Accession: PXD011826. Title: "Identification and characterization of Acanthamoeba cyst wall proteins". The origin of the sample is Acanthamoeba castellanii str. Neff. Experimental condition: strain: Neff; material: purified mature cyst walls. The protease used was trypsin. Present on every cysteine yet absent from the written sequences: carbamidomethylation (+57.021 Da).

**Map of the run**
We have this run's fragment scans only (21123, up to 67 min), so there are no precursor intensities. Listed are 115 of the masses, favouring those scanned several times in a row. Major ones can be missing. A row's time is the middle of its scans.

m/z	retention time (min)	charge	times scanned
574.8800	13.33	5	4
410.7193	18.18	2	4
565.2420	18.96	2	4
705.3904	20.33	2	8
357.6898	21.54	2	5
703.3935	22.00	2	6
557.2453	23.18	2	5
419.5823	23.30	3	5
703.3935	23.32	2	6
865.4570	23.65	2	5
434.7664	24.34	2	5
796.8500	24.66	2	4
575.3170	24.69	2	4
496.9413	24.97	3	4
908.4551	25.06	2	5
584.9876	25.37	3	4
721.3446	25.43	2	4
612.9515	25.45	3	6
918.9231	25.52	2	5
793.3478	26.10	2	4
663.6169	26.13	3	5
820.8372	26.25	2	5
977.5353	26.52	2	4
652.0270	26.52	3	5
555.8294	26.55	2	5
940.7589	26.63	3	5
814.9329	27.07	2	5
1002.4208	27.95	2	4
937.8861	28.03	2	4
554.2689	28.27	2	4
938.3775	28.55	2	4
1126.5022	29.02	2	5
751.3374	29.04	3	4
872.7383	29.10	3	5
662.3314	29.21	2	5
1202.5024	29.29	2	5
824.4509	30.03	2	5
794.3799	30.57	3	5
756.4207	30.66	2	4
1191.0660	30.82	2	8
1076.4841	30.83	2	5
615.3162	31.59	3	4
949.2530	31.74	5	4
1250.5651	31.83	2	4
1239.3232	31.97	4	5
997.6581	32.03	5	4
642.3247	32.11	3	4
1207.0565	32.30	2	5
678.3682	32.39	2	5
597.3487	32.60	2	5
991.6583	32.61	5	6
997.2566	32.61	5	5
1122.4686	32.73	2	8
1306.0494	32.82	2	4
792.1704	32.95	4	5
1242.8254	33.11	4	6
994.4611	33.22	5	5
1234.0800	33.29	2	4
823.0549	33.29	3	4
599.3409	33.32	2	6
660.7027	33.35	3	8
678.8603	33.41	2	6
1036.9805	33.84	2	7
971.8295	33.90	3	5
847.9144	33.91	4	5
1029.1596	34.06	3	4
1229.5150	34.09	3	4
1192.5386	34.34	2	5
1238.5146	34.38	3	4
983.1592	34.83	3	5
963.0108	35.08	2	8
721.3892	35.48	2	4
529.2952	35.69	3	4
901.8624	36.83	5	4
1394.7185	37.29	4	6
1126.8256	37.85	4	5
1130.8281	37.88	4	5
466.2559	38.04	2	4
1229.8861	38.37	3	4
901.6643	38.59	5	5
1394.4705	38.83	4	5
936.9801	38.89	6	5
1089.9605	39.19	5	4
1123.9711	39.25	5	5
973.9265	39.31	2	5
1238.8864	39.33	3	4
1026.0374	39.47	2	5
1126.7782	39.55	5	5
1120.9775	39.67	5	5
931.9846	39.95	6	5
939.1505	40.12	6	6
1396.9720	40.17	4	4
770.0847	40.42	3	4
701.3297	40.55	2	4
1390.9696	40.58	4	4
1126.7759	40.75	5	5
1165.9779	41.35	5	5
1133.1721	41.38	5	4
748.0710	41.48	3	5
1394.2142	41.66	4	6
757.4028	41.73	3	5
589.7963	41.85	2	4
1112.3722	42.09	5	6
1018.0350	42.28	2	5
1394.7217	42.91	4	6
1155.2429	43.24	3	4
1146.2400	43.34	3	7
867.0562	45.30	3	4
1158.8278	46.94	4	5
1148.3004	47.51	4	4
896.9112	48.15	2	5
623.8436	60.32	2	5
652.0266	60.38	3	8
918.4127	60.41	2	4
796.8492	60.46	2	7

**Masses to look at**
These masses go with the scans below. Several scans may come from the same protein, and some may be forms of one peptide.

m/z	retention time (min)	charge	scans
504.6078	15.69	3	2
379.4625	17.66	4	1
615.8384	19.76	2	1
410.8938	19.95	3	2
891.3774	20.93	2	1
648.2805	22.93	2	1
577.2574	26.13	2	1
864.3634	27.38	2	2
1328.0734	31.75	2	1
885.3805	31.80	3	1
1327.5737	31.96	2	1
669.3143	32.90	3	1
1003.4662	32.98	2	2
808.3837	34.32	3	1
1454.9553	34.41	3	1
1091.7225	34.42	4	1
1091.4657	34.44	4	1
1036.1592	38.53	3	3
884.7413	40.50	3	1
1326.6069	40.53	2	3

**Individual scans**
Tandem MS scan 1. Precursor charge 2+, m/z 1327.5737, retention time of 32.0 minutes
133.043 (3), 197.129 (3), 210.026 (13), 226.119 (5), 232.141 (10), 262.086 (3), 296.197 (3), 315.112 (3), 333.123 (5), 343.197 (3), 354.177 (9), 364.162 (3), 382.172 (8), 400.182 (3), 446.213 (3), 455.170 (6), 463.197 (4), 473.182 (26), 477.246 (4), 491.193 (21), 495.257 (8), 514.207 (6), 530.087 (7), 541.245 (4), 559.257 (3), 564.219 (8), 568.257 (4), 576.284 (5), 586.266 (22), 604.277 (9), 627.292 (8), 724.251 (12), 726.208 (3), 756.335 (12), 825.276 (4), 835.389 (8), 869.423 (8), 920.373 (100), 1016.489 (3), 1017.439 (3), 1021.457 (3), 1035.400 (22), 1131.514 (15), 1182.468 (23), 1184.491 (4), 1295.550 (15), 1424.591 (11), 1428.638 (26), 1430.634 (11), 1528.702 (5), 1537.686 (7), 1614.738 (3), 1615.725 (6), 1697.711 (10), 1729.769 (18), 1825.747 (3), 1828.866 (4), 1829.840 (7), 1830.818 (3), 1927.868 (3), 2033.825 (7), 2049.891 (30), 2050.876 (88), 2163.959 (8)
Assigned peaks:
  232.14 y2 +GR
  564.22 y5 +GCD
  724.25 y6 +C
  920.37 y8 +PV
  1035.40 y9 +D
  1182.47 y10 +F
  1295.55 y11 +I
  1424.59 y12 +E
  1537.69 y13 +I
  1697.71 y14 +C
  2050.88 y17 +PQQ
  2163.96 y18 +I
  491.19 b5
  604.28 b6 +I
  1017.44 y17-NH3^2+
  473.18 b5-H2O
  586.27 b6-H2O
  463.20 a5
  576.28 a6
  197.13 internal PV
  226.12 internal PQ
  262.09 internal TC
  315.11 internal CTA-H2O
  333.12 internal CTA
  354.18 internal PQQ
  514.21 internal PQQC
  627.29 internal PQQCI
  756.34 internal PQQCIE
  133.04 Imm-C(cam)
Plausible peptides:
1. GTCTAIPQQCIEIFDPVCGCDGR: 0.99

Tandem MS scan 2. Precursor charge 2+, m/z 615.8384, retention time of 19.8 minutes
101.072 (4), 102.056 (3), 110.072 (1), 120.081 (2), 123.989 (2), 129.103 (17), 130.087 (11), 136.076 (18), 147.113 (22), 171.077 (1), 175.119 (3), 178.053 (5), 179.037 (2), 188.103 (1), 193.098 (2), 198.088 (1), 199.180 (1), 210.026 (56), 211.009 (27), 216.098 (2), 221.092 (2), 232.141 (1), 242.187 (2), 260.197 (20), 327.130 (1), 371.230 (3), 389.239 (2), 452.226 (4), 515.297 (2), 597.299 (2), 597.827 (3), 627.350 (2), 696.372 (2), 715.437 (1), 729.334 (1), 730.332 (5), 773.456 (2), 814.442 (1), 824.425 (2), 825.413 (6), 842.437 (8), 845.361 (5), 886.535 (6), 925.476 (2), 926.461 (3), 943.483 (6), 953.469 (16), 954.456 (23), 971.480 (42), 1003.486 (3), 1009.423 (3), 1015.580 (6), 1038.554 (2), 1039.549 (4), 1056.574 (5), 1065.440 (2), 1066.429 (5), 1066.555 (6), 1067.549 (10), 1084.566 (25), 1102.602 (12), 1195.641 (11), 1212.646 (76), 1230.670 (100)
Assigned peaks:
  147.11 y1 +K
  260.20 y2 +L
  389.24 y3 +E
  773.46 y6 +RVE
  886.54 y7 +L
  1015.58 y8 +E
  1102.60 y9 +S
  216.10 b2 +QS
  842.44 b7
  971.48 b8 +E
  1084.57 b9 +L
  129.10 y1-H2O
  130.09 y1-NH3
  242.19 y2-H2O
  371.23 y3-H2O
  198.09 b2-H2O
  327.13 b3-H2O
  597.30 b5-NH3
  696.37 b6-NH3
  824.43 b7-H2O
  825.41 b7-NH3
  953.47 b8-H2O
  954.46 b8-NH3
  1066.56 b9-H2O
  101.07 a1
  188.10 a2
  814.44 a7
  943.48 a8
  1056.57 a9
  1230.67 prec
  102.06 Imm-E
Plausible peptides:
1. QSELRVEELK: 0.99

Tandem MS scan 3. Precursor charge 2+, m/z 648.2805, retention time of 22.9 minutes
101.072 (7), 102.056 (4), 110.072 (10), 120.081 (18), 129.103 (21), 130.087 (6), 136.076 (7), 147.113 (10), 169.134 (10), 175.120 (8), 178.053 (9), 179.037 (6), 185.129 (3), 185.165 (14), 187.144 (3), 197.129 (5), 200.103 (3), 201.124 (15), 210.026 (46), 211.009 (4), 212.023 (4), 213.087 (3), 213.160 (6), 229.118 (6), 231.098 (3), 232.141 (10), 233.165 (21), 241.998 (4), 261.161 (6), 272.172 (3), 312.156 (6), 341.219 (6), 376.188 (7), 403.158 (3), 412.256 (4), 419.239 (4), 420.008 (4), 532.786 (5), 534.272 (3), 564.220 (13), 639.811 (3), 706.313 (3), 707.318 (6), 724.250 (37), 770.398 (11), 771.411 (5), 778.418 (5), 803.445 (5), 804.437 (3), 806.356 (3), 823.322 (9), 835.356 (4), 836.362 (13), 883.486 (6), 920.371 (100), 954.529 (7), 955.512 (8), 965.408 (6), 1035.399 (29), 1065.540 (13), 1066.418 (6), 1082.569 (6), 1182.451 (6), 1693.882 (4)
Compared with scan 1, this peptide measures about 1358.59 Da lighter. Shared peaks include that scan's y2, y5, y6, y8 and y9.
Assigned peaks:
  175.12 y1 +R
  232.14 y2 +G
  564.22 y5 +GCD
  724.25 y6 +C
  823.32 y7 +V
  920.37 y8 +P
  1035.40 y9 +D
  261.16 b2 +IF
  376.19 b3 +D
  403.16 y7-H2O^2+
  233.17 a2
  169.13 internal PV-CO
  197.13 internal PV
  213.09 internal DP
  312.16 internal DPV
  120.08 Imm-F
Plausible peptides:
1. IFDPVCGCDGR: 0.99

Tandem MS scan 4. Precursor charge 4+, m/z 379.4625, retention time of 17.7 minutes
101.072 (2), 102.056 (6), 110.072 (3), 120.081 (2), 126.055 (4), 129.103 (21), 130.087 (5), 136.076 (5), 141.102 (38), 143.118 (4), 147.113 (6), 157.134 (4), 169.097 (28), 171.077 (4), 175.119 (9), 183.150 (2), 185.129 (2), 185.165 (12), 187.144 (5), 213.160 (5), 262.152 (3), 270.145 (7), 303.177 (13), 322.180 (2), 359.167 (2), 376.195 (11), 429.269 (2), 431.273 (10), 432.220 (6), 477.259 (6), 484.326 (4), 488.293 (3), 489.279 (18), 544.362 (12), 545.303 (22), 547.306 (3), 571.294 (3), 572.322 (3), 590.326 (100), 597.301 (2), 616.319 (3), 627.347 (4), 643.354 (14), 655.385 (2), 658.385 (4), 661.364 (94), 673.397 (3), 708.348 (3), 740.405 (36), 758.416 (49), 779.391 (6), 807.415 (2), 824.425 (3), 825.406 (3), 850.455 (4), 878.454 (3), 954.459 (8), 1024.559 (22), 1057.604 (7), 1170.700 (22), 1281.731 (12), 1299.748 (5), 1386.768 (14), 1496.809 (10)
Against scan 2, this peptide measures about 284.16 Da heavier. Shifted by that mass: scan 2's y1 to 431.27 (y3 here), y2 to 544.36 (y4 here), y3 to 673.40 (y5 here), y6 to 1057.60 (y8 here), y7 to 1170.70 (y9 here).
Assigned peaks:
  175.12 y1 +R
  303.18 y2 +Q
  431.27 y3 +K
  544.36 y4 +L
  673.40 y5 +E
  1057.60 y8 +RVE
  1170.70 y9 +L
  1299.75 y10 +E
  1386.77 y11 +S
  655.39 y5-H2O
  1281.73 y10-H2O
  597.30 b5-NH3
  824.43 b7-H2O
  825.41 b7-NH3
  954.46 b8-NH3
  101.07 a1
  102.06 Imm-E
Plausible peptides:
1. QSELRVEELKQR: 0.99

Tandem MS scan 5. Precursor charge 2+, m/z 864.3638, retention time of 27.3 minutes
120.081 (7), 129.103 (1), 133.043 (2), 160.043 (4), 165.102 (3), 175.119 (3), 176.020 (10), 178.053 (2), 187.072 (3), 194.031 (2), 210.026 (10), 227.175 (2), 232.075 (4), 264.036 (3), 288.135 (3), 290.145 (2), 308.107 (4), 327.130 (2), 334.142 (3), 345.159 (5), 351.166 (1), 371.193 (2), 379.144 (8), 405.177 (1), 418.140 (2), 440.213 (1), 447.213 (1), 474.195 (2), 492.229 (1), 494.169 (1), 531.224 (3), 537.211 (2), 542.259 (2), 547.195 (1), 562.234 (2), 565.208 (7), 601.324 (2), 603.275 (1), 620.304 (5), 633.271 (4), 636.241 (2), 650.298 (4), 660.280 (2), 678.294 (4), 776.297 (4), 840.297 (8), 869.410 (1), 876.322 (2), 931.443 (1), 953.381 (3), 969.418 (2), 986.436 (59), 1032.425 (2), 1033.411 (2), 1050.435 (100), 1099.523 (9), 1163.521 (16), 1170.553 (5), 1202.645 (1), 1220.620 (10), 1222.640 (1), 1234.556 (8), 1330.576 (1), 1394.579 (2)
Assigned peaks:
  175.12 y1 +R
  290.15 y2 +D
  636.24 y5 +CGE
  840.30 y7 +GM(+15.99)
  953.38 y8 +L
  1050.44 y9 +P
  1163.52 y10 +L
  1234.56 y11 +A
  1394.58 y12 +C
  187.07 b2 +GE
  334.14 b3 +F
  494.17 b4 +C
  565.21 b5 +A
  678.29 b6 +L
  776.30 y7-CH4SO
  986.44 y9-CH4SO
  1032.43 y9-H2O
  1033.41 y9-NH3
  1099.52 y10-CH4SO
  1170.55 y11-CH4SO
  547.20 b5-H2O
  660.28 b6-H2O
  537.21 a5
  650.30 a6
  232.08 internal CA
  308.11 internal FC
  345.16 internal CAL
  379.14 internal FCA
  492.23 internal FCAL
  120.08 Imm-F
  133.04 Imm-C(cam)
Plausible peptides:
1. GEFCALPLGM(+15.99)CGEDR: 0.99

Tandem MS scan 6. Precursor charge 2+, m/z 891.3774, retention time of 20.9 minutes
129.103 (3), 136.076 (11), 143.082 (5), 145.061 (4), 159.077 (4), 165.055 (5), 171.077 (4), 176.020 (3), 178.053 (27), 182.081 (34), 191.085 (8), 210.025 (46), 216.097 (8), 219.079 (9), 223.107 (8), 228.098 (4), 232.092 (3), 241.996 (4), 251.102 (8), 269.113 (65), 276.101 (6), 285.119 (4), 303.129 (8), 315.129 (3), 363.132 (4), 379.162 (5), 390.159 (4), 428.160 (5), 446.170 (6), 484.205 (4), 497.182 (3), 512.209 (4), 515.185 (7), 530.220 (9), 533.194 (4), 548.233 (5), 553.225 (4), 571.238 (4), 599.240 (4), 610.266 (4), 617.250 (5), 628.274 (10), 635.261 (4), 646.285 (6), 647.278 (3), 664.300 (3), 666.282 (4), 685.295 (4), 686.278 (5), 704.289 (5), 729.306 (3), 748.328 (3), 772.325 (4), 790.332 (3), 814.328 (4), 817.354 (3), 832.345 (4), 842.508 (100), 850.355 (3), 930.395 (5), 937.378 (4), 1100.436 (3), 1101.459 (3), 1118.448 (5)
Assigned peaks:
  182.08 y1 +Y
  269.11 y2 +S
  484.21 y5 +SGA
  571.24 y6 +S
  729.31 y8 +GT
  1118.45 y13
  219.08 b2 +SM
  276.10 b3 +G
  363.13 b4 +S
  664.30 b7 +TSL
  251.10 y2-H2O
  379.16 y4-H2O
  553.23 y6-H2O
  1100.44 y13-H2O
  446.17 b5-H2O
  646.29 b7-H2O
  790.33 b9-H2O
  191.09 a2
  216.10 internal SGA
  232.09 internal SSG
  303.13 internal GSGT
  136.08 Imm-Y
Plausible peptides:
1. SMGSTSLGSGTSGTSSGASY: 0.90

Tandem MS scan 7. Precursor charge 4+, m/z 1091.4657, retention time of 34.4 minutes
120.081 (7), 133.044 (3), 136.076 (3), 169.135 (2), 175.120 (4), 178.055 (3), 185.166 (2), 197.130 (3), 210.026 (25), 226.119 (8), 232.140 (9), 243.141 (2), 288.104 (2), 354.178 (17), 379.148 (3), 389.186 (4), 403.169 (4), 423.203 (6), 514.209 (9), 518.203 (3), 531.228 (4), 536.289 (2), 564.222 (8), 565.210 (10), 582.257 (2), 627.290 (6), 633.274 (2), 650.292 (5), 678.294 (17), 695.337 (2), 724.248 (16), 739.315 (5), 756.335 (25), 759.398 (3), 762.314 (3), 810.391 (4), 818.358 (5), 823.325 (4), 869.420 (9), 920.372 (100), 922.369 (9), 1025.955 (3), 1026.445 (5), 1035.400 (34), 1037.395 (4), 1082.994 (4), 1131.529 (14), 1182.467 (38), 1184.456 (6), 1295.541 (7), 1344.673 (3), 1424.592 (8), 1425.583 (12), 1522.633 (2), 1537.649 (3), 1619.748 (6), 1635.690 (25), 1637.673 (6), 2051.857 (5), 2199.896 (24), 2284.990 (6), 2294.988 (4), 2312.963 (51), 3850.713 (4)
Relative to scan 5, the neutral mass is about 2635.12 Da heavier. Shared peaks include scan 5's b5, b6 and y1.
Assigned peaks:
  175.12 y1 +R
  232.14 y2 +G
  564.22 y5 +GCD
  724.25 y6 +C
  823.33 y7 +V
  920.37 y8 +P
  1035.40 y9 +D
  518.20 y9^2+
  1182.47 y10 +F
  1295.54 y11 +I
  1424.59 y12 +E
  1025.96 y17^2+
  565.21 b5
  678.29 b6 +L
  2199.90 b20
  2312.96 b21 +I
  2294.99 b21-H2O
  2284.99 a21
  169.14 internal PV-CO
  197.13 internal PV
  226.12 internal PQ
  354.18 internal PQQ
  514.21 internal PQQC
  627.29 internal PQQCI
  756.34 internal PQQCIE
  120.08 Imm-F
  133.04 Imm-C(cam)
  1425.58 y12 isotope
Plausible peptides:
1. GEFCALPLGM(+15.99)CGEDRGTCTAIPQQCIEIFDPVCGCDGR: 0.90

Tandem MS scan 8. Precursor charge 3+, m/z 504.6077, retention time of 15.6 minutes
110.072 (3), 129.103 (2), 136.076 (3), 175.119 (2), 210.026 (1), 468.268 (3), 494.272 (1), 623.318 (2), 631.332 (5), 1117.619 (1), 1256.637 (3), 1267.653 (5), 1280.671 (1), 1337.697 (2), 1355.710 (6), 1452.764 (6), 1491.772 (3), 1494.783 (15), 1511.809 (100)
Assigned peaks:
  175.12 y1 +R
  494.27 y4 +VYG
  623.32 y5 +E
  1256.64 y10
  1355.71 y11 +V
  1117.62 b9
  1280.67 b10 +Y
  1337.70 b11 +G
  1511.81 prec
  136.08 Imm-Y
Plausible peptides:
1. RVVSQYREVYGR: 0.90

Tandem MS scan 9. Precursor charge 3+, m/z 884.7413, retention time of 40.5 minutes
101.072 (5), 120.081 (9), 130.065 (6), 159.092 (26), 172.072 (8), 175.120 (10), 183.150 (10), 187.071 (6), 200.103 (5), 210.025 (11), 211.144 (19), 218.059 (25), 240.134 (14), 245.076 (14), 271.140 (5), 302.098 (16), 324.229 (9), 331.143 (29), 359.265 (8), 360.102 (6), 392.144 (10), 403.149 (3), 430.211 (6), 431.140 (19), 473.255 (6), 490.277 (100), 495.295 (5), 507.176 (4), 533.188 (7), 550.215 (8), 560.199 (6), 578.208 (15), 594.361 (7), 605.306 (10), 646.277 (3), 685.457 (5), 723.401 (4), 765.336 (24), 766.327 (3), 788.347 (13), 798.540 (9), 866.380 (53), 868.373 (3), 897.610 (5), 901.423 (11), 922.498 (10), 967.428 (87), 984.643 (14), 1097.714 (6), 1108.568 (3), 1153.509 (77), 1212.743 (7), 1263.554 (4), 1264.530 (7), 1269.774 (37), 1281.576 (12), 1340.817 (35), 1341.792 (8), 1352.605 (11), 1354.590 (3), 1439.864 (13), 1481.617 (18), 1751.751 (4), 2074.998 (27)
Assigned peaks:
  175.12 y1 +R
  490.28 y4 +PFA
  605.31 y5 +D
  765.34 y6 +C
  866.38 y7 +T
  967.43 y8 +T
  1153.51 y9 +W
  1281.58 y10 +Q
  1352.61 y11 +A
  2075.00 y18
  187.07 b2 +AD
  302.10 b3 +D
  431.14 b4 +E
  578.21 b5 +F
  788.35 b7 +PL
  901.42 b8 +I
  473.26 y4-NH3
  1263.55 y10-H2O
  1264.53 y10-NH3
  560.20 b5-H2O
  403.15 a4
  550.22 a5
  172.07 internal GN
  183.15 internal PL-CO
  200.10 internal AQ
  211.14 internal PL
  245.08 internal DE
  271.14 internal GNV
  324.23 internal PLI
  360.10 internal DDE
  392.14 internal DEF
  495.30 internal PLIGN
  507.18 internal DDEF
  594.36 internal PLIGNV
  101.07 Imm-Q
  120.08 Imm-F
  159.09 Imm-W
Plausible peptides:
1. ADDEFPLIGNVEAQWTTCDPFAR: 0.99

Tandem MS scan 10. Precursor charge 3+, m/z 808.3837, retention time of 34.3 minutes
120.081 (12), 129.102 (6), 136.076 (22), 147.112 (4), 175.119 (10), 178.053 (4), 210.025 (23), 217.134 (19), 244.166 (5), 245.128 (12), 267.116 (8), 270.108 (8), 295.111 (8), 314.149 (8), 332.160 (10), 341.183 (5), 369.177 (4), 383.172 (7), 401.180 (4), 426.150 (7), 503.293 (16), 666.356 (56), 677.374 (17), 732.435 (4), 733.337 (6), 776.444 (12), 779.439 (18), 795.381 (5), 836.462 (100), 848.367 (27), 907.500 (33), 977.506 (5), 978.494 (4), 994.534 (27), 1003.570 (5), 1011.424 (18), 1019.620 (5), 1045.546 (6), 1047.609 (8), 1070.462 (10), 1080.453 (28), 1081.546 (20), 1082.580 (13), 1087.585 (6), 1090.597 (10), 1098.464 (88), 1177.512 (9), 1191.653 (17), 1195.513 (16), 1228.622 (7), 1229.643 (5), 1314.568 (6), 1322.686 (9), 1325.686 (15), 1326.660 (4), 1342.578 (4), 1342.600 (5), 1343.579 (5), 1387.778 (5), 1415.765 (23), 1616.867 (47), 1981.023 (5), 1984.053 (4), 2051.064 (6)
Assigned peaks:
  175.12 y1 +R
  503.29 y4 +TNI
  666.36 y5 +Y
  779.44 y6 +I
  836.46 y7 +G
  907.50 y8 +A
  994.53 y9 +S
  1228.62 y11 +FS
  1325.69 y12 +P
  733.34 b5
  848.37 b6 +D
  1011.42 b7 +Y
  1098.46 b8 +S
  1195.51 b9 +P
  1342.58 b10 +F
  977.51 y9-NH3
  1080.45 b8-H2O
  1177.51 b9-H2O
  1070.46 a8
  217.13 internal PF-CO
  245.13 internal PF
  314.15 internal SPF-H2O
  332.16 internal SPF
  120.08 Imm-F
  136.08 Imm-Y
  1343.58 b10 isotope
Plausible peptides:
1. NFRWEDYSPFSSAGIYTNIR: 0.99

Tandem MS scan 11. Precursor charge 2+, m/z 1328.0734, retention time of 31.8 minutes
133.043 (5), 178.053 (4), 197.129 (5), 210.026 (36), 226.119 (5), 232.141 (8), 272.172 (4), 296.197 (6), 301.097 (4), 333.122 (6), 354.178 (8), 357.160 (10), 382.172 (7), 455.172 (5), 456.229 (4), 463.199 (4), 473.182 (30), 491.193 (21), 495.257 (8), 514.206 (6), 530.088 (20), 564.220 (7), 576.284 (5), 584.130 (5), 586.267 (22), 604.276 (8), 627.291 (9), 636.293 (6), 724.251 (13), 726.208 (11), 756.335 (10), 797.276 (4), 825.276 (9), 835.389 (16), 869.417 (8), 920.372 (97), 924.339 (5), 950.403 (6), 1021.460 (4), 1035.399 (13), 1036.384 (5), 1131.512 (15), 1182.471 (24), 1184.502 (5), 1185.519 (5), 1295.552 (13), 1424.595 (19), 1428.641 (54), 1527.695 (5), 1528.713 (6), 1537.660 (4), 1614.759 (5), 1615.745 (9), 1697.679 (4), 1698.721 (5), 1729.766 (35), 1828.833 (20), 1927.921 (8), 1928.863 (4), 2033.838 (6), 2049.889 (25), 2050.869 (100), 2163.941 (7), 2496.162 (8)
Assigned peaks:
  232.14 y2 +GR
  564.22 y5 +GCD
  724.25 y6 +C
  920.37 y8 +PV
  1035.40 y9 +D
  1182.47 y10 +F
  1295.55 y11 +I
  1424.60 y12 +E
  2050.87 y17
  491.19 b5
  604.28 b6 +I
  2033.84 y17-NH3
  301.10 b3-H2O
  473.18 b5-H2O
  586.27 b6-H2O
  463.20 a5
  576.28 a6
  197.13 internal PV
  226.12 internal PQ
  333.12 internal CTA
  354.18 internal PQQ
  357.16 internal PVC
  514.21 internal PQQC
  627.29 internal PQQCI
  756.34 internal PQQCIE
  133.04 Imm-C(cam)
Plausible peptides:
1. GTCTAIPQQCIEIFDPVCGCDGR as its M+1 isotope: 0.99

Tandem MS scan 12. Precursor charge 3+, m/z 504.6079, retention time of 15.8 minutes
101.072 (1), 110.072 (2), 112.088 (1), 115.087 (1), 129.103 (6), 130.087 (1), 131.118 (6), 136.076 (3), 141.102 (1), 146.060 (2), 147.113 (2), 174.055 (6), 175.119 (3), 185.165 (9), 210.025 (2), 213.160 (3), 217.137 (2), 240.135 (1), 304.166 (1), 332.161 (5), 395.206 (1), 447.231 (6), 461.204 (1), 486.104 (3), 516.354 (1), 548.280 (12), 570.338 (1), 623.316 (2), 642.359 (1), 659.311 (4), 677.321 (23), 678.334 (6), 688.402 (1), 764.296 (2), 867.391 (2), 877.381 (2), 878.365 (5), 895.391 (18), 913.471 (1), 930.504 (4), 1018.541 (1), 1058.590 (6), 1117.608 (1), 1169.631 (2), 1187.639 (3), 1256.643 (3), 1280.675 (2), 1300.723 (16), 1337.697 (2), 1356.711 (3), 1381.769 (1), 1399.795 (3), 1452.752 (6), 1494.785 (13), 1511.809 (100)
Same precursor as scan 8 and at about the same time. Shared peaks include that scan's b9, b10, b11, y1, y5 and y10.
Assigned peaks:
  175.12 y1 +R
  395.21 y3 +YG
  623.32 y5 +EV
  1256.64 y10
  570.34 b5
  1018.54 b8 +YRE
  1117.61 b9 +V
  1280.68 b10 +Y
  1337.70 b11 +G
  1511.81 prec
  101.07 Imm-Q
  112.09 Imm-R-NH3
  136.08 Imm-Y
Plausible peptides:
1. RVVSQYREVYGR: 0.90

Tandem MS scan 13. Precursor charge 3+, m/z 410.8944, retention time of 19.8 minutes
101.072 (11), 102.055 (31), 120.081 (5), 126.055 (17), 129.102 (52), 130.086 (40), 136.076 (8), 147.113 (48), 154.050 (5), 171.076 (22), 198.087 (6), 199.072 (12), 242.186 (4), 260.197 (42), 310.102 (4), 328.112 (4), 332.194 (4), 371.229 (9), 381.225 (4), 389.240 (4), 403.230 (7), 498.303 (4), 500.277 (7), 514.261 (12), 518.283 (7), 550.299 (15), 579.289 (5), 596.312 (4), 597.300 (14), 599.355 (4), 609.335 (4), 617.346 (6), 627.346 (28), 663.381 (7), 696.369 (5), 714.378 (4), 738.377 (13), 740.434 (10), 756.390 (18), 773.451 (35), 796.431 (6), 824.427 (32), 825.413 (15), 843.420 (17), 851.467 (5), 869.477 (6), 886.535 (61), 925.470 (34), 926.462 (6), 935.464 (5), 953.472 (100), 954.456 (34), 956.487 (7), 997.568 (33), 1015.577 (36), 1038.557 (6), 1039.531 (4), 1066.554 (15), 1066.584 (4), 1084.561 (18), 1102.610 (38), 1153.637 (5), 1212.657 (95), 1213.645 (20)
Same neutral mass as scan 2, at another charge and at about the same time. Shared peaks include scan 2's b9, y1, y2, y3, y6, y7, y8 and y9.
Assigned peaks:
  147.11 y1 +K
  260.20 y2 +L
  389.24 y3 +E
  518.28 y4 +E
  617.35 y5 +V
  773.45 y6 +R
  886.54 y7 +L
  1015.58 y8 +E
  1102.61 y9 +S
  1084.56 b9
  129.10 y1-H2O
  130.09 y1-NH3
  242.19 y2-H2O
  371.23 y3-H2O
  997.57 y8-H2O
  198.09 b2-H2O
  199.07 b2-NH3
  328.11 b3-NH3
  596.31 b5-H2O
  597.30 b5-NH3
  696.37 b6-NH3
  824.43 b7-H2O
  825.41 b7-NH3
  953.47 b8-H2O
  954.46 b8-NH3
  1066.55 b9-H2O
  101.07 a1
  498.30 internal ELRV
  514.26 internal RVEE
  102.06 Imm-E
Plausible peptides:
1. QSELRVEELK: 0.99
Probably mixed in: ASLFAQGK, charge 2, m/z 411.23; its peaks: y3 332.19, y4 403.23, y5 550.30, y6 663.38

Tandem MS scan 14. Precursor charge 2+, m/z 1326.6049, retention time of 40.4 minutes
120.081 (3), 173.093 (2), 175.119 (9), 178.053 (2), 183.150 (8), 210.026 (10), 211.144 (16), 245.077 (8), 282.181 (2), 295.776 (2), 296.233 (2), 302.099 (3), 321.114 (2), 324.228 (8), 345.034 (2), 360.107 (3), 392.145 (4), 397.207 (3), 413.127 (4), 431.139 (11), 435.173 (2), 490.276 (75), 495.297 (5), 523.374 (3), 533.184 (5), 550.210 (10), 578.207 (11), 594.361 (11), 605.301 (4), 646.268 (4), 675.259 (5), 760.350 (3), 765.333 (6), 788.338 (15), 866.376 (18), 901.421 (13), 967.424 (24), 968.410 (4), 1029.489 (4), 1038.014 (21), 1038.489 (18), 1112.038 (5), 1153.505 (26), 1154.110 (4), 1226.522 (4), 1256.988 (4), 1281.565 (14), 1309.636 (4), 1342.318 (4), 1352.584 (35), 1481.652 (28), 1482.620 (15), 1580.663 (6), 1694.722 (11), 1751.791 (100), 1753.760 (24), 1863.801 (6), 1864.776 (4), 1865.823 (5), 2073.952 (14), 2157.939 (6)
Same neutral mass as scan 9, at another charge and at about the same time. The peaks in common include that scan's y4, y5, y6, y7, y8, y9, y10 and y11.
Assigned peaks:
  175.12 y1 +R
  490.28 y4 +PFA
  605.30 y5 +D
  765.33 y6 +C
  866.38 y7 +T
  967.42 y8 +T
  1153.51 y9 +W
  1281.57 y10 +Q
  1352.58 y11 +A
  1481.65 y12 +E
  1751.79 y15 +GNV
  1038.01 y18^2+ +PLI
  302.10 b3 +ADD
  431.14 b4 +E
  578.21 b5 +F
  675.26 b6 +P
  788.34 b7 +L
  901.42 b8 +I
  1029.49 y18-NH3^2+
  413.13 b4-H2O
  550.21 a5
  760.35 a7
  183.15 internal PL-CO
  211.14 internal PL
  245.08 internal DE
  324.23 internal PLI
  392.15 internal DEF
  594.36 internal PLIGNV
  120.08 Imm-F
Plausible peptides:
1. ADDEFPLIGNVEAQWTTCDPFAR: 0.99

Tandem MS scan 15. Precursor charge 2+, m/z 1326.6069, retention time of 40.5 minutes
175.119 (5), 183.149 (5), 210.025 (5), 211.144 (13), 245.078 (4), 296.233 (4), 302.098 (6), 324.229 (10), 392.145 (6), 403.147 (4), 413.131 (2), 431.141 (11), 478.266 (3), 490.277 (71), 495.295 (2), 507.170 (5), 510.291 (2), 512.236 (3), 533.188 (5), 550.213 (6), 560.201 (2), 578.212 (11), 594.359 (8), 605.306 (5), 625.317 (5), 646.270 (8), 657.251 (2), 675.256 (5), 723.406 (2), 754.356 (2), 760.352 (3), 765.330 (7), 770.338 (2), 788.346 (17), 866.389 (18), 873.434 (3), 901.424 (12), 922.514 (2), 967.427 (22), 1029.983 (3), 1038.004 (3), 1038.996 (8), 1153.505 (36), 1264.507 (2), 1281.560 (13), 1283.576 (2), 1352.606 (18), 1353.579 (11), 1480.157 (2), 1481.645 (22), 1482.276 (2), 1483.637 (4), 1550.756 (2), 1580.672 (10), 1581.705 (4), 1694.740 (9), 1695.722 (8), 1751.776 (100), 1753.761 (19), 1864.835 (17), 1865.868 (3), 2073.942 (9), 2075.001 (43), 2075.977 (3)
Same neutral mass as scan 9, in a different charge state and at about the same time. The peaks in common include scan 9's y5, y6, y7, y8, y9, y10, y11 and y18.
Assigned peaks:
  175.12 y1 +R
  490.28 y4 +PFA
  605.31 y5 +D
  765.33 y6 +C
  866.39 y7 +T
  967.43 y8 +T
  1153.51 y9 +W
  1281.56 y10 +Q
  1352.61 y11 +A
  1481.65 y12 +E
  1694.74 y14 +NV
  1751.78 y15 +G
  2075.00 y18 +PLI
  1038.00 y18^2+
  302.10 b3 +ADD
  431.14 b4 +E
  578.21 b5 +F
  675.26 b6 +P
  788.35 b7 +L
  901.42 b8 +I
  413.13 b4-H2O
  560.20 b5-H2O
  657.25 b6-H2O
  770.34 b7-H2O
  1283.58 b12-NH3
  403.15 a4
  550.21 a5
  760.35 a7
  873.43 a8
  183.15 internal PL-CO
  211.14 internal PL
  245.08 internal DE
  324.23 internal PLI
  392.15 internal DEF
  495.30 internal PLIGN
  507.17 internal DDEF
  594.36 internal PLIGNV
Plausible peptides:
1. ADDEFPLIGNVEAQWTTCDPFAR: 0.99

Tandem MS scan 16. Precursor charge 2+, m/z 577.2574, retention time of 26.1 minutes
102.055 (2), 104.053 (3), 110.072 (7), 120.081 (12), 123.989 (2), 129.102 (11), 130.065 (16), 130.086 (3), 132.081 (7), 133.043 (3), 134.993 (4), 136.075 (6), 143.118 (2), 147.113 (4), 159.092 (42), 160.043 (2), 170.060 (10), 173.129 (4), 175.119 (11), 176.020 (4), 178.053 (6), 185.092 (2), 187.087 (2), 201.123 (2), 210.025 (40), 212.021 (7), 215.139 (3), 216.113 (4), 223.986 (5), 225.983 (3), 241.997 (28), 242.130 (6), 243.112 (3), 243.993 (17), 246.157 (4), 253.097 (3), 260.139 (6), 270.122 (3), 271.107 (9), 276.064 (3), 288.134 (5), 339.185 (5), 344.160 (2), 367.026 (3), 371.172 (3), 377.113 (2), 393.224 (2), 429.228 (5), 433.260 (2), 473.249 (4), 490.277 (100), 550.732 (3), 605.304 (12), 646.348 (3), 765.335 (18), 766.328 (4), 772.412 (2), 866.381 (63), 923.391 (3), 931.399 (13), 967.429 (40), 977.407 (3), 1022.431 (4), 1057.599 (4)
Relative to scan 14, this peptide measures about 1498.69 Da lighter. Recurring here: scan 14's y1, y4, y5, y6, y7 and y8.
Assigned peaks:
  175.12 y1 +R
  246.16 y2 +A
  393.22 y3 +F
  490.28 y4 +P
  605.30 y5 +D
  765.34 y6 +C
  866.38 y7 +T
  967.43 y8 +T
  288.13 b2 +WT
  473.25 y4-NH3
  270.12 b2-H2O
  371.17 b3-H2O
  260.14 a2
  276.06 internal CD
  377.11 internal TCD
  120.08 Imm-F
  133.04 Imm-C(cam)
  159.09 Imm-W
Plausible peptides:
1. WTTCDPFAR: 0.99

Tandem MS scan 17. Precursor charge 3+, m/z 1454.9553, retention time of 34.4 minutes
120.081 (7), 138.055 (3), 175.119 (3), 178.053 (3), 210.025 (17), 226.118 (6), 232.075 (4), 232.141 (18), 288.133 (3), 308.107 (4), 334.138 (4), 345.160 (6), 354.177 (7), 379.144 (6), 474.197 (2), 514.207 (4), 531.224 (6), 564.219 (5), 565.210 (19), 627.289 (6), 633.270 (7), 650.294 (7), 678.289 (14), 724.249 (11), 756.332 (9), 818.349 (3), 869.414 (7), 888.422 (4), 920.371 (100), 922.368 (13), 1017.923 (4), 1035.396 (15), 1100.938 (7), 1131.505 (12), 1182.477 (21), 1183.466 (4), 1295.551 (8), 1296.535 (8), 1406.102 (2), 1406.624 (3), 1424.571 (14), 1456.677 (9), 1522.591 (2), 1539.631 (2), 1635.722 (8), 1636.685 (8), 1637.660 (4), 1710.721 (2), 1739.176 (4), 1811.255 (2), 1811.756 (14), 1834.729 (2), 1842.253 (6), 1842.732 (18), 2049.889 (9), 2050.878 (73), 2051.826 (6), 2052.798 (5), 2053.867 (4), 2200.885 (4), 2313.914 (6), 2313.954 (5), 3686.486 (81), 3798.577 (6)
Same neutral mass as scan 7, at another charge and at about the same time. Recurring here: that scan's y1, y2, y5, y6, y8, y9, y10 and y11.
Assigned peaks:
  175.12 y1 +R
  232.14 y2 +G
  564.22 y5 +GCD
  724.25 y6 +C
  920.37 y8 +PV
  1035.40 y9 +D
  1182.48 y10 +F
  1295.55 y11 +I
  2050.88 y17
  334.14 b3 +GEF
  565.21 b5 +CA
  678.29 b6 +L
  888.42 b8 +PL
  650.29 a6
  226.12 internal PQ
  232.08 internal CA
  308.11 internal FC
  345.16 internal CAL
  354.18 internal PQQ
  379.14 internal FCA
  514.21 internal PQQC
  531.22 internal QCIE
  627.29 internal PQQCI
  756.33 internal PQQCIE
  120.08 Imm-F
Plausible peptides:
1. GEFCALPLGM(+15.99)CGEDRGTCTAIPQQCIEIFDPVCGCDGR: 0.90

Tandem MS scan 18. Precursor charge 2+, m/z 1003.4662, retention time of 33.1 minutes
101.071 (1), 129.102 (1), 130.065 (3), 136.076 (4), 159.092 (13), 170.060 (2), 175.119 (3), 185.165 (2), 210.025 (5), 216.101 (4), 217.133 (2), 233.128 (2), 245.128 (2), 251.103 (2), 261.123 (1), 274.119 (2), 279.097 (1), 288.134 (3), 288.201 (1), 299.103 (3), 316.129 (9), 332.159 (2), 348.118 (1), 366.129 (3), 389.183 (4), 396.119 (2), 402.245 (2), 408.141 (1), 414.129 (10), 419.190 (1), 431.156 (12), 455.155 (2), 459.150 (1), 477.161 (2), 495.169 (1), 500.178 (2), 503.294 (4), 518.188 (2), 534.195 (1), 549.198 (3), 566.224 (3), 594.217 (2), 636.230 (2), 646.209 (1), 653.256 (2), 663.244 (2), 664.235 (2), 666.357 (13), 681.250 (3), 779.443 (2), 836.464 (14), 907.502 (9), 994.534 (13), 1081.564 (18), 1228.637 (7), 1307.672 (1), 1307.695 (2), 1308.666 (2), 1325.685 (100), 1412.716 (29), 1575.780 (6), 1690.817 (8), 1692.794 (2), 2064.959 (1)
Relative to scan 10, this peptide measures about 417.21 Da lighter. Recurring here: scan 10's y4, y5, y6, y7, y8, y9, y11 and y12. Moved by the same mass: scan 10's b5 to 316.13 (b2 here), b6 to 431.16 (b3 here), b7 to 594.22 (b4 here), b8 to 681.25 (b5 here).
Assigned peaks:
  175.12 y1 +R
  288.20 y2 +I
  402.25 y3 +N
  503.29 y4 +T
  666.36 y5 +Y
  779.44 y6 +I
  836.46 y7 +G
  907.50 y8 +A
  994.53 y9 +S
  1081.56 y10 +S
  1228.64 y11 +F
  1325.69 y12 +P
  1412.72 y13 +S
  1575.78 y14 +Y
  1690.82 y15 +D
  316.13 b2 +WE
  431.16 b3 +D
  594.22 b4 +Y
  681.25 b5 +S
  1307.67 y12-H2O
  1308.67 y12-NH3
  663.24 b5-H2O
  288.13 a2
  566.22 a4
  653.26 a5
  217.13 internal PF-CO
  245.13 internal PF
  251.10 internal YS
  279.10 internal DY
  332.16 internal SPF
  348.12 internal DYS-H2O
  366.13 internal DYS
  408.14 internal EDY
  419.19 internal SPFS
  495.17 internal EDYS
  136.08 Imm-Y
  159.09 Imm-W
Plausible peptides:
1. WEDYSPFSSAGIYTNIR: 0.99

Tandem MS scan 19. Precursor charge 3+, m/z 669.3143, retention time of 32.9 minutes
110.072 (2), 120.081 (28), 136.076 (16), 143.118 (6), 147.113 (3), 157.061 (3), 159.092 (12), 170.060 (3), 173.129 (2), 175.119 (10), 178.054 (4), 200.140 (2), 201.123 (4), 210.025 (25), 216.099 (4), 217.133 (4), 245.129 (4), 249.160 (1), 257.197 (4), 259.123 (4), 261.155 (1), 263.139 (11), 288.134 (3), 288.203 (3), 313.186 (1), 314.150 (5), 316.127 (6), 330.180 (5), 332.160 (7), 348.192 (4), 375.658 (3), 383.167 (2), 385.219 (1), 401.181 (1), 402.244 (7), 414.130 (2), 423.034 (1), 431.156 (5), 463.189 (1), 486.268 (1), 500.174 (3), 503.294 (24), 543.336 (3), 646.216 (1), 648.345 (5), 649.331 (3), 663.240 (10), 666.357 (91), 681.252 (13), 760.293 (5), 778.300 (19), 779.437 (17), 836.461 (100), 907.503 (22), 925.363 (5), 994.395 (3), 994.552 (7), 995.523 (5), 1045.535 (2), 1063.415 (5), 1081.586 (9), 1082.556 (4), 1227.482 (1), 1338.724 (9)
The same neutral mass as scan 18, at another charge and at about the same time. The peaks in common include that scan's y1, y2, y3, y4, y5, y6, y7 and y8.
Assigned peaks:
  175.12 y1 +R
  288.20 y2 +I
  402.24 y3 +N
  503.29 y4 +T
  666.36 y5 +Y
  779.44 y6 +I
  836.46 y7 +G
  907.50 y8 +A
  316.13 b2 +WE
  431.16 b3 +D
  681.25 b5 +YS
  778.30 b6 +P
  925.36 b7 +F
  1227.48 b11
  385.22 y3-NH3
  486.27 y4-NH3
  648.35 y5-H2O
  649.33 y5-NH3
  663.24 b5-H2O
  760.29 b6-H2O
  994.40 b8-H2O
  288.13 a2
  216.10 internal TN
  217.13 internal PF-CO
  245.13 internal PF
  314.15 internal SPF-H2O
  332.16 internal SPF
  120.08 Imm-F
  136.08 Imm-Y
  159.09 Imm-W
Plausible peptides:
1. WEDYSPFSSAGIYTNIR: 0.99

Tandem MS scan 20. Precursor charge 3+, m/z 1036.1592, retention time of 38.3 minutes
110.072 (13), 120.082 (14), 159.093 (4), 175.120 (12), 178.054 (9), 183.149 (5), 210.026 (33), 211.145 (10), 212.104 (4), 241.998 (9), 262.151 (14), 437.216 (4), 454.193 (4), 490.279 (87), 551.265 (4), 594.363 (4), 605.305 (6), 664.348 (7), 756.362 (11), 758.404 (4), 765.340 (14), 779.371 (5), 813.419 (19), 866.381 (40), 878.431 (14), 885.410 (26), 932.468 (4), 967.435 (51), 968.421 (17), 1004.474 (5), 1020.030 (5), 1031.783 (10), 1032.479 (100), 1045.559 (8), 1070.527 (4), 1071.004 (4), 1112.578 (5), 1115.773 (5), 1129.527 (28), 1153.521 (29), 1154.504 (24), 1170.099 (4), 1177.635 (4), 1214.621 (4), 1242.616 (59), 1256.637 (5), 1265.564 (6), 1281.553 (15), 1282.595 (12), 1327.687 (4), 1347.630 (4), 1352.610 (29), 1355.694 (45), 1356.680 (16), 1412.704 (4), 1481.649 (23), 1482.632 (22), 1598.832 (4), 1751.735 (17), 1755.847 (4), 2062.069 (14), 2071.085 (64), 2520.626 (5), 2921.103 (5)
Compared with scan 9, this peptide measures about 454.25 Da heavier. Shared peaks include that scan's y4, y5, y6, y7, y8, y9, y10 and y11. Shifted by that mass: that scan's b3 to 756.36 (b7 here), b4 to 885.41 (b8 here), b5 to 1032.48 (b9 here), b7 to 1242.62 (b11 here), b8 to 1355.69 (b12 here).
Assigned peaks:
  175.12 y1 +R
  490.28 y4 +PFA
  605.31 y5 +D
  765.34 y6 +C
  866.38 y7 +T
  967.44 y8 +T
  1153.52 y9 +W
  1281.55 y10 +Q
  1352.61 y11 +A
  1481.65 y12 +E
  756.36 b7
  885.41 b8 +E
  1032.48 b9 +F
  1129.53 b10 +P
  1242.62 b11 +L
  1355.69 b12 +I
  1412.70 b13 +G
  813.42 b15^2+ +NV
  1070.53 b19^2+
  1282.60 y22-NH3^2+
  1214.62 a11
  183.15 internal PL-CO
  211.15 internal PL
  594.36 internal PLIGNV
  120.08 Imm-F
  159.09 Imm-W
Plausible peptides:
1. ALNRADDEFPLIGNVEAQWTTCDPFAR: 0.99

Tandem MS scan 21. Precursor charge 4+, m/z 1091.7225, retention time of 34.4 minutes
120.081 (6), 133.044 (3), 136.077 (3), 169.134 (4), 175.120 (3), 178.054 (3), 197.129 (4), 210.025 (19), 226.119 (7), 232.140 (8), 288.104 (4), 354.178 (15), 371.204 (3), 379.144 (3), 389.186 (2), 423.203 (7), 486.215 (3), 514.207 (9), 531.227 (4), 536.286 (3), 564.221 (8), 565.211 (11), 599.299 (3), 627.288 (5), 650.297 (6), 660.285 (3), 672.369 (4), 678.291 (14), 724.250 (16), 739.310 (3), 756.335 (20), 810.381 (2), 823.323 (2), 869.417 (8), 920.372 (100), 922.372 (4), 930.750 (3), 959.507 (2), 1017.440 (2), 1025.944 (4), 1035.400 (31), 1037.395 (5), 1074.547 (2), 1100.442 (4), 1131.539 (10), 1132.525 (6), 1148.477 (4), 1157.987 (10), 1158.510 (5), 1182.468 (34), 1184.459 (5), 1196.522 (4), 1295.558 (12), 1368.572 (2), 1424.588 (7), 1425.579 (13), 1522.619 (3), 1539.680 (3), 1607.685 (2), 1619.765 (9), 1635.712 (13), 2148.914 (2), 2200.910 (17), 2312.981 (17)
Assigned peaks:
  175.12 y1 +R
  232.14 y2 +G
  564.22 y5 +GCD
  724.25 y6 +C
  823.32 y7 +V
  920.37 y8 +P
  1035.40 y9 +D
  1182.47 y10 +F
  1295.56 y11 +I
  1424.59 y12 +E
  1025.94 y17^2+
  565.21 b5
  678.29 b6 +L
  1100.44 b20^2+
  2312.98 b21 +I
  1017.44 y17-NH3^2+
  660.29 b6-H2O
  1148.48 b21-NH3^2+
  1196.52 b22-H2O^2+
  650.30 a6
  169.13 internal PV-CO
  197.13 internal PV
  226.12 internal PQ
  354.18 internal PQQ
  379.14 internal FCA
  514.21 internal PQQC
  531.23 internal QCIE
  627.29 internal PQQCI
  756.34 internal PQQCIE
  120.08 Imm-F
  133.04 Imm-C(cam)
  1425.58 y12 isotope
Plausible peptides:
1. GEFCALPLGM(+15.99)CGEDRGTCTAIPQQCIEIFDPVCGCDGR as its M+1 isotope: 0.90

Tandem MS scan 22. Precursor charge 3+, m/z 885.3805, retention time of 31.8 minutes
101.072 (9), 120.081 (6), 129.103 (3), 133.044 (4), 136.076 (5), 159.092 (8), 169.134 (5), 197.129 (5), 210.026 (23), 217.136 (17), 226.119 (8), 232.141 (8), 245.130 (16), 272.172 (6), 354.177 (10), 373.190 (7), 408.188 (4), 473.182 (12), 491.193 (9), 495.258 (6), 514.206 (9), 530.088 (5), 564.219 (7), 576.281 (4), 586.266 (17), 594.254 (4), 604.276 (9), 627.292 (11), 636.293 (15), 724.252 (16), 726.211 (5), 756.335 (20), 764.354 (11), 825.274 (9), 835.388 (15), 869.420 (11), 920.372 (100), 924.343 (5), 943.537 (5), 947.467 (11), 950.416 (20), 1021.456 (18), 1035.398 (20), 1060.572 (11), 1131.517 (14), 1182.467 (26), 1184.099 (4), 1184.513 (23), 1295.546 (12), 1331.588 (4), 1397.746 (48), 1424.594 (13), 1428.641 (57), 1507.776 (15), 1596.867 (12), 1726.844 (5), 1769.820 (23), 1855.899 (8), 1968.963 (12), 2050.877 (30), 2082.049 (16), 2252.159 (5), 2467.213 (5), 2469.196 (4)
The same neutral mass as scan 1, at another charge and at about the same time. Recurring here: scan 1's y5, y6, y8, y9, y10, y11, y12 and y17.
Assigned peaks:
  232.14 y2 +GR
  564.22 y5 +GCD
  724.25 y6 +C
  920.37 y8 +PV
  1035.40 y9 +D
  1182.47 y10 +F
  1295.55 y11 +I
  1424.59 y12 +E
  2050.88 y17
  491.19 b5
  604.28 b6 +I
  473.18 b5-H2O
  586.27 b6-H2O
  576.28 a6
  354.18 internal PQQ
  514.21 internal PQQC
  627.29 internal PQQCI
  756.34 internal PQQCIE
  101.07 Imm-Q
  120.08 Imm-F
  133.04 Imm-C(cam)
Plausible peptides:
1. GTCTAIPQQCIEIFDPVCGCDGR: 0.90

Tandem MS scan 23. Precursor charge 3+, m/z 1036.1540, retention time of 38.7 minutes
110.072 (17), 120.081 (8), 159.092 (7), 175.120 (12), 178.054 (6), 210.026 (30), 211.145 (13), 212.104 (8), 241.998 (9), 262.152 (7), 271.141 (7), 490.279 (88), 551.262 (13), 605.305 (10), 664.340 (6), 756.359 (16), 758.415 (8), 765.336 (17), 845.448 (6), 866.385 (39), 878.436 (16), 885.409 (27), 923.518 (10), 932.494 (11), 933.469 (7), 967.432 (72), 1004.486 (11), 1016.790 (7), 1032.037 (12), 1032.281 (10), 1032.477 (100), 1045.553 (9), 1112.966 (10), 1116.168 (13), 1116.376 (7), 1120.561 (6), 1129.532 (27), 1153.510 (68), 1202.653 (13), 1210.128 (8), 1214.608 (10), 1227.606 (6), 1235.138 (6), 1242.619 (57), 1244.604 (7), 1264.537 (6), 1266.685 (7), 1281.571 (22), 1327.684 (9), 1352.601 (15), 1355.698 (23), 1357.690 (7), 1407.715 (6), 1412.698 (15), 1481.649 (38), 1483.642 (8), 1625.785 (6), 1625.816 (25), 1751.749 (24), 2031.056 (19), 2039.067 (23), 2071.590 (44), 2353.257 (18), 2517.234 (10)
The same precursor as scan 20 and at about the same time. Recurring here: that scan's y5, y6, y7, y8, y9, y10, y11 and y12.
Assigned peaks:
  175.12 y1 +R
  490.28 y4 +PFA
  605.31 y5 +D
  765.34 y6 +C
  866.39 y7 +T
  967.43 y8 +T
  1153.51 y9 +W
  1281.57 y10 +Q
  1352.60 y11 +A
  1481.65 y12 +E
  756.36 b7
  885.41 b8 +E
  1032.48 b9 +F
  1129.53 b10 +P
  1242.62 b11 +L
  1355.70 b12 +I
  1264.54 y10-NH3
  1004.49 a9
  211.15 internal PL
  271.14 internal GNV
  120.08 Imm-F
  159.09 Imm-W
Plausible peptides:
1. ALNRADDEFPLIGNVEAQWTTCDPFAR: 0.90

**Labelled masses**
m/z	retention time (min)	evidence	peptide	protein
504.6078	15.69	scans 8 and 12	RVVSQYREVYGR	Kazaltype serine protease inhibitor domain containing protein (L8HLQ2)
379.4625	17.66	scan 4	QSELRVEELKQR	Uncharacterized protein (L8HBI7)
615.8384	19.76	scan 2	QSELRVEELK	Uncharacterized protein (L8HBI7)
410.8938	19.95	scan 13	QSELRVEELK	Uncharacterized protein (L8HBI7)
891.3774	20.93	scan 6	SMGSTSLGSGTSGTSSGASY	Uncharacterized protein (L8HBI7)
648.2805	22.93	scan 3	IFDPVCGCDGR	Kazaltype serine protease inhibitor domain containing protein (L8HLQ2)
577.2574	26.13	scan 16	WTTCDPFAR	Kazaltype serine protease inhibitor domain containing protein (L8HLQ2)
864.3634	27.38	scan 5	GEFCALPLGM(+15.99)CGEDR	Kazaltype serine protease inhibitor domain containing protein (L8HLQ2)
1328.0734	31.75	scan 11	GTCTAIPQQCIEIFDPVCGCDGR as its M+1 isotope	Kazaltype serine protease inhibitor domain containing protein (L8HLQ2)
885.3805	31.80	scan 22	GTCTAIPQQCIEIFDPVCGCDGR	Kazaltype serine protease inhibitor domain containing protein (L8HLQ2)
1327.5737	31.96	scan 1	GTCTAIPQQCIEIFDPVCGCDGR	Kazaltype serine protease inhibitor domain containing protein (L8HLQ2)
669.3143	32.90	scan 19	WEDYSPFSSAGIYTNIR	Kazaltype serine protease inhibitor domain containing protein (L8HLQ2)
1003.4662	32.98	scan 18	WEDYSPFSSAGIYTNIR	Kazaltype serine protease inhibitor domain containing protein (L8HLQ2)
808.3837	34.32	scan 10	NFRWEDYSPFSSAGIYTNIR	Kazaltype serine protease inhibitor domain containing protein (L8HLQ2)
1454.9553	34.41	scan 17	GEFCALPLGM(+15.99)CGEDRGTCTAIPQQCIEIFDPVCGCDGR	Kazaltype serine protease inhibitor domain containing protein (L8HLQ2)
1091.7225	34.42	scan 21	GEFCALPLGM(+15.99)CGEDRGTCTAIPQQCIEIFDPVCGCDGR as its M+1 isotope	Kazaltype serine protease inhibitor domain containing protein (L8HLQ2)
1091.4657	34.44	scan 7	GEFCALPLGM(+15.99)CGEDRGTCTAIPQQCIEIFDPVCGCDGR	Kazaltype serine protease inhibitor domain containing protein (L8HLQ2)
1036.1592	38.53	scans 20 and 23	ALNRADDEFPLIGNVEAQWTTCDPFAR	Kazaltype serine protease inhibitor domain containing protein (L8HLQ2)
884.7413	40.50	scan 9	ADDEFPLIGNVEAQWTTCDPFAR	Kazaltype serine protease inhibitor domain containing protein (L8HLQ2)
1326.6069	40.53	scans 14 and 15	ADDEFPLIGNVEAQWTTCDPFAR	Kazaltype serine protease inhibitor domain containing protein (L8HLQ2)

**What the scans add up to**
- Scans 1, 3, 5, 7, 8, 9, 10, 11, 12, 14, 15, 16, 17, 18, 19, 20, 21, 22 and 23: 10 peptides of Kazaltype serine protease inhibitor domain containing protein (ACA1_291590, L8HLQ2). These scans cover residues 47-84, 148-167 and 172-210 of its 285 residues.
- Scans 2, 4, 6 and 13: 3 peptides of Uncharacterized protein (ACA1_142840, L8HBI7). These scans cover residues 421-452 of its 452 residues.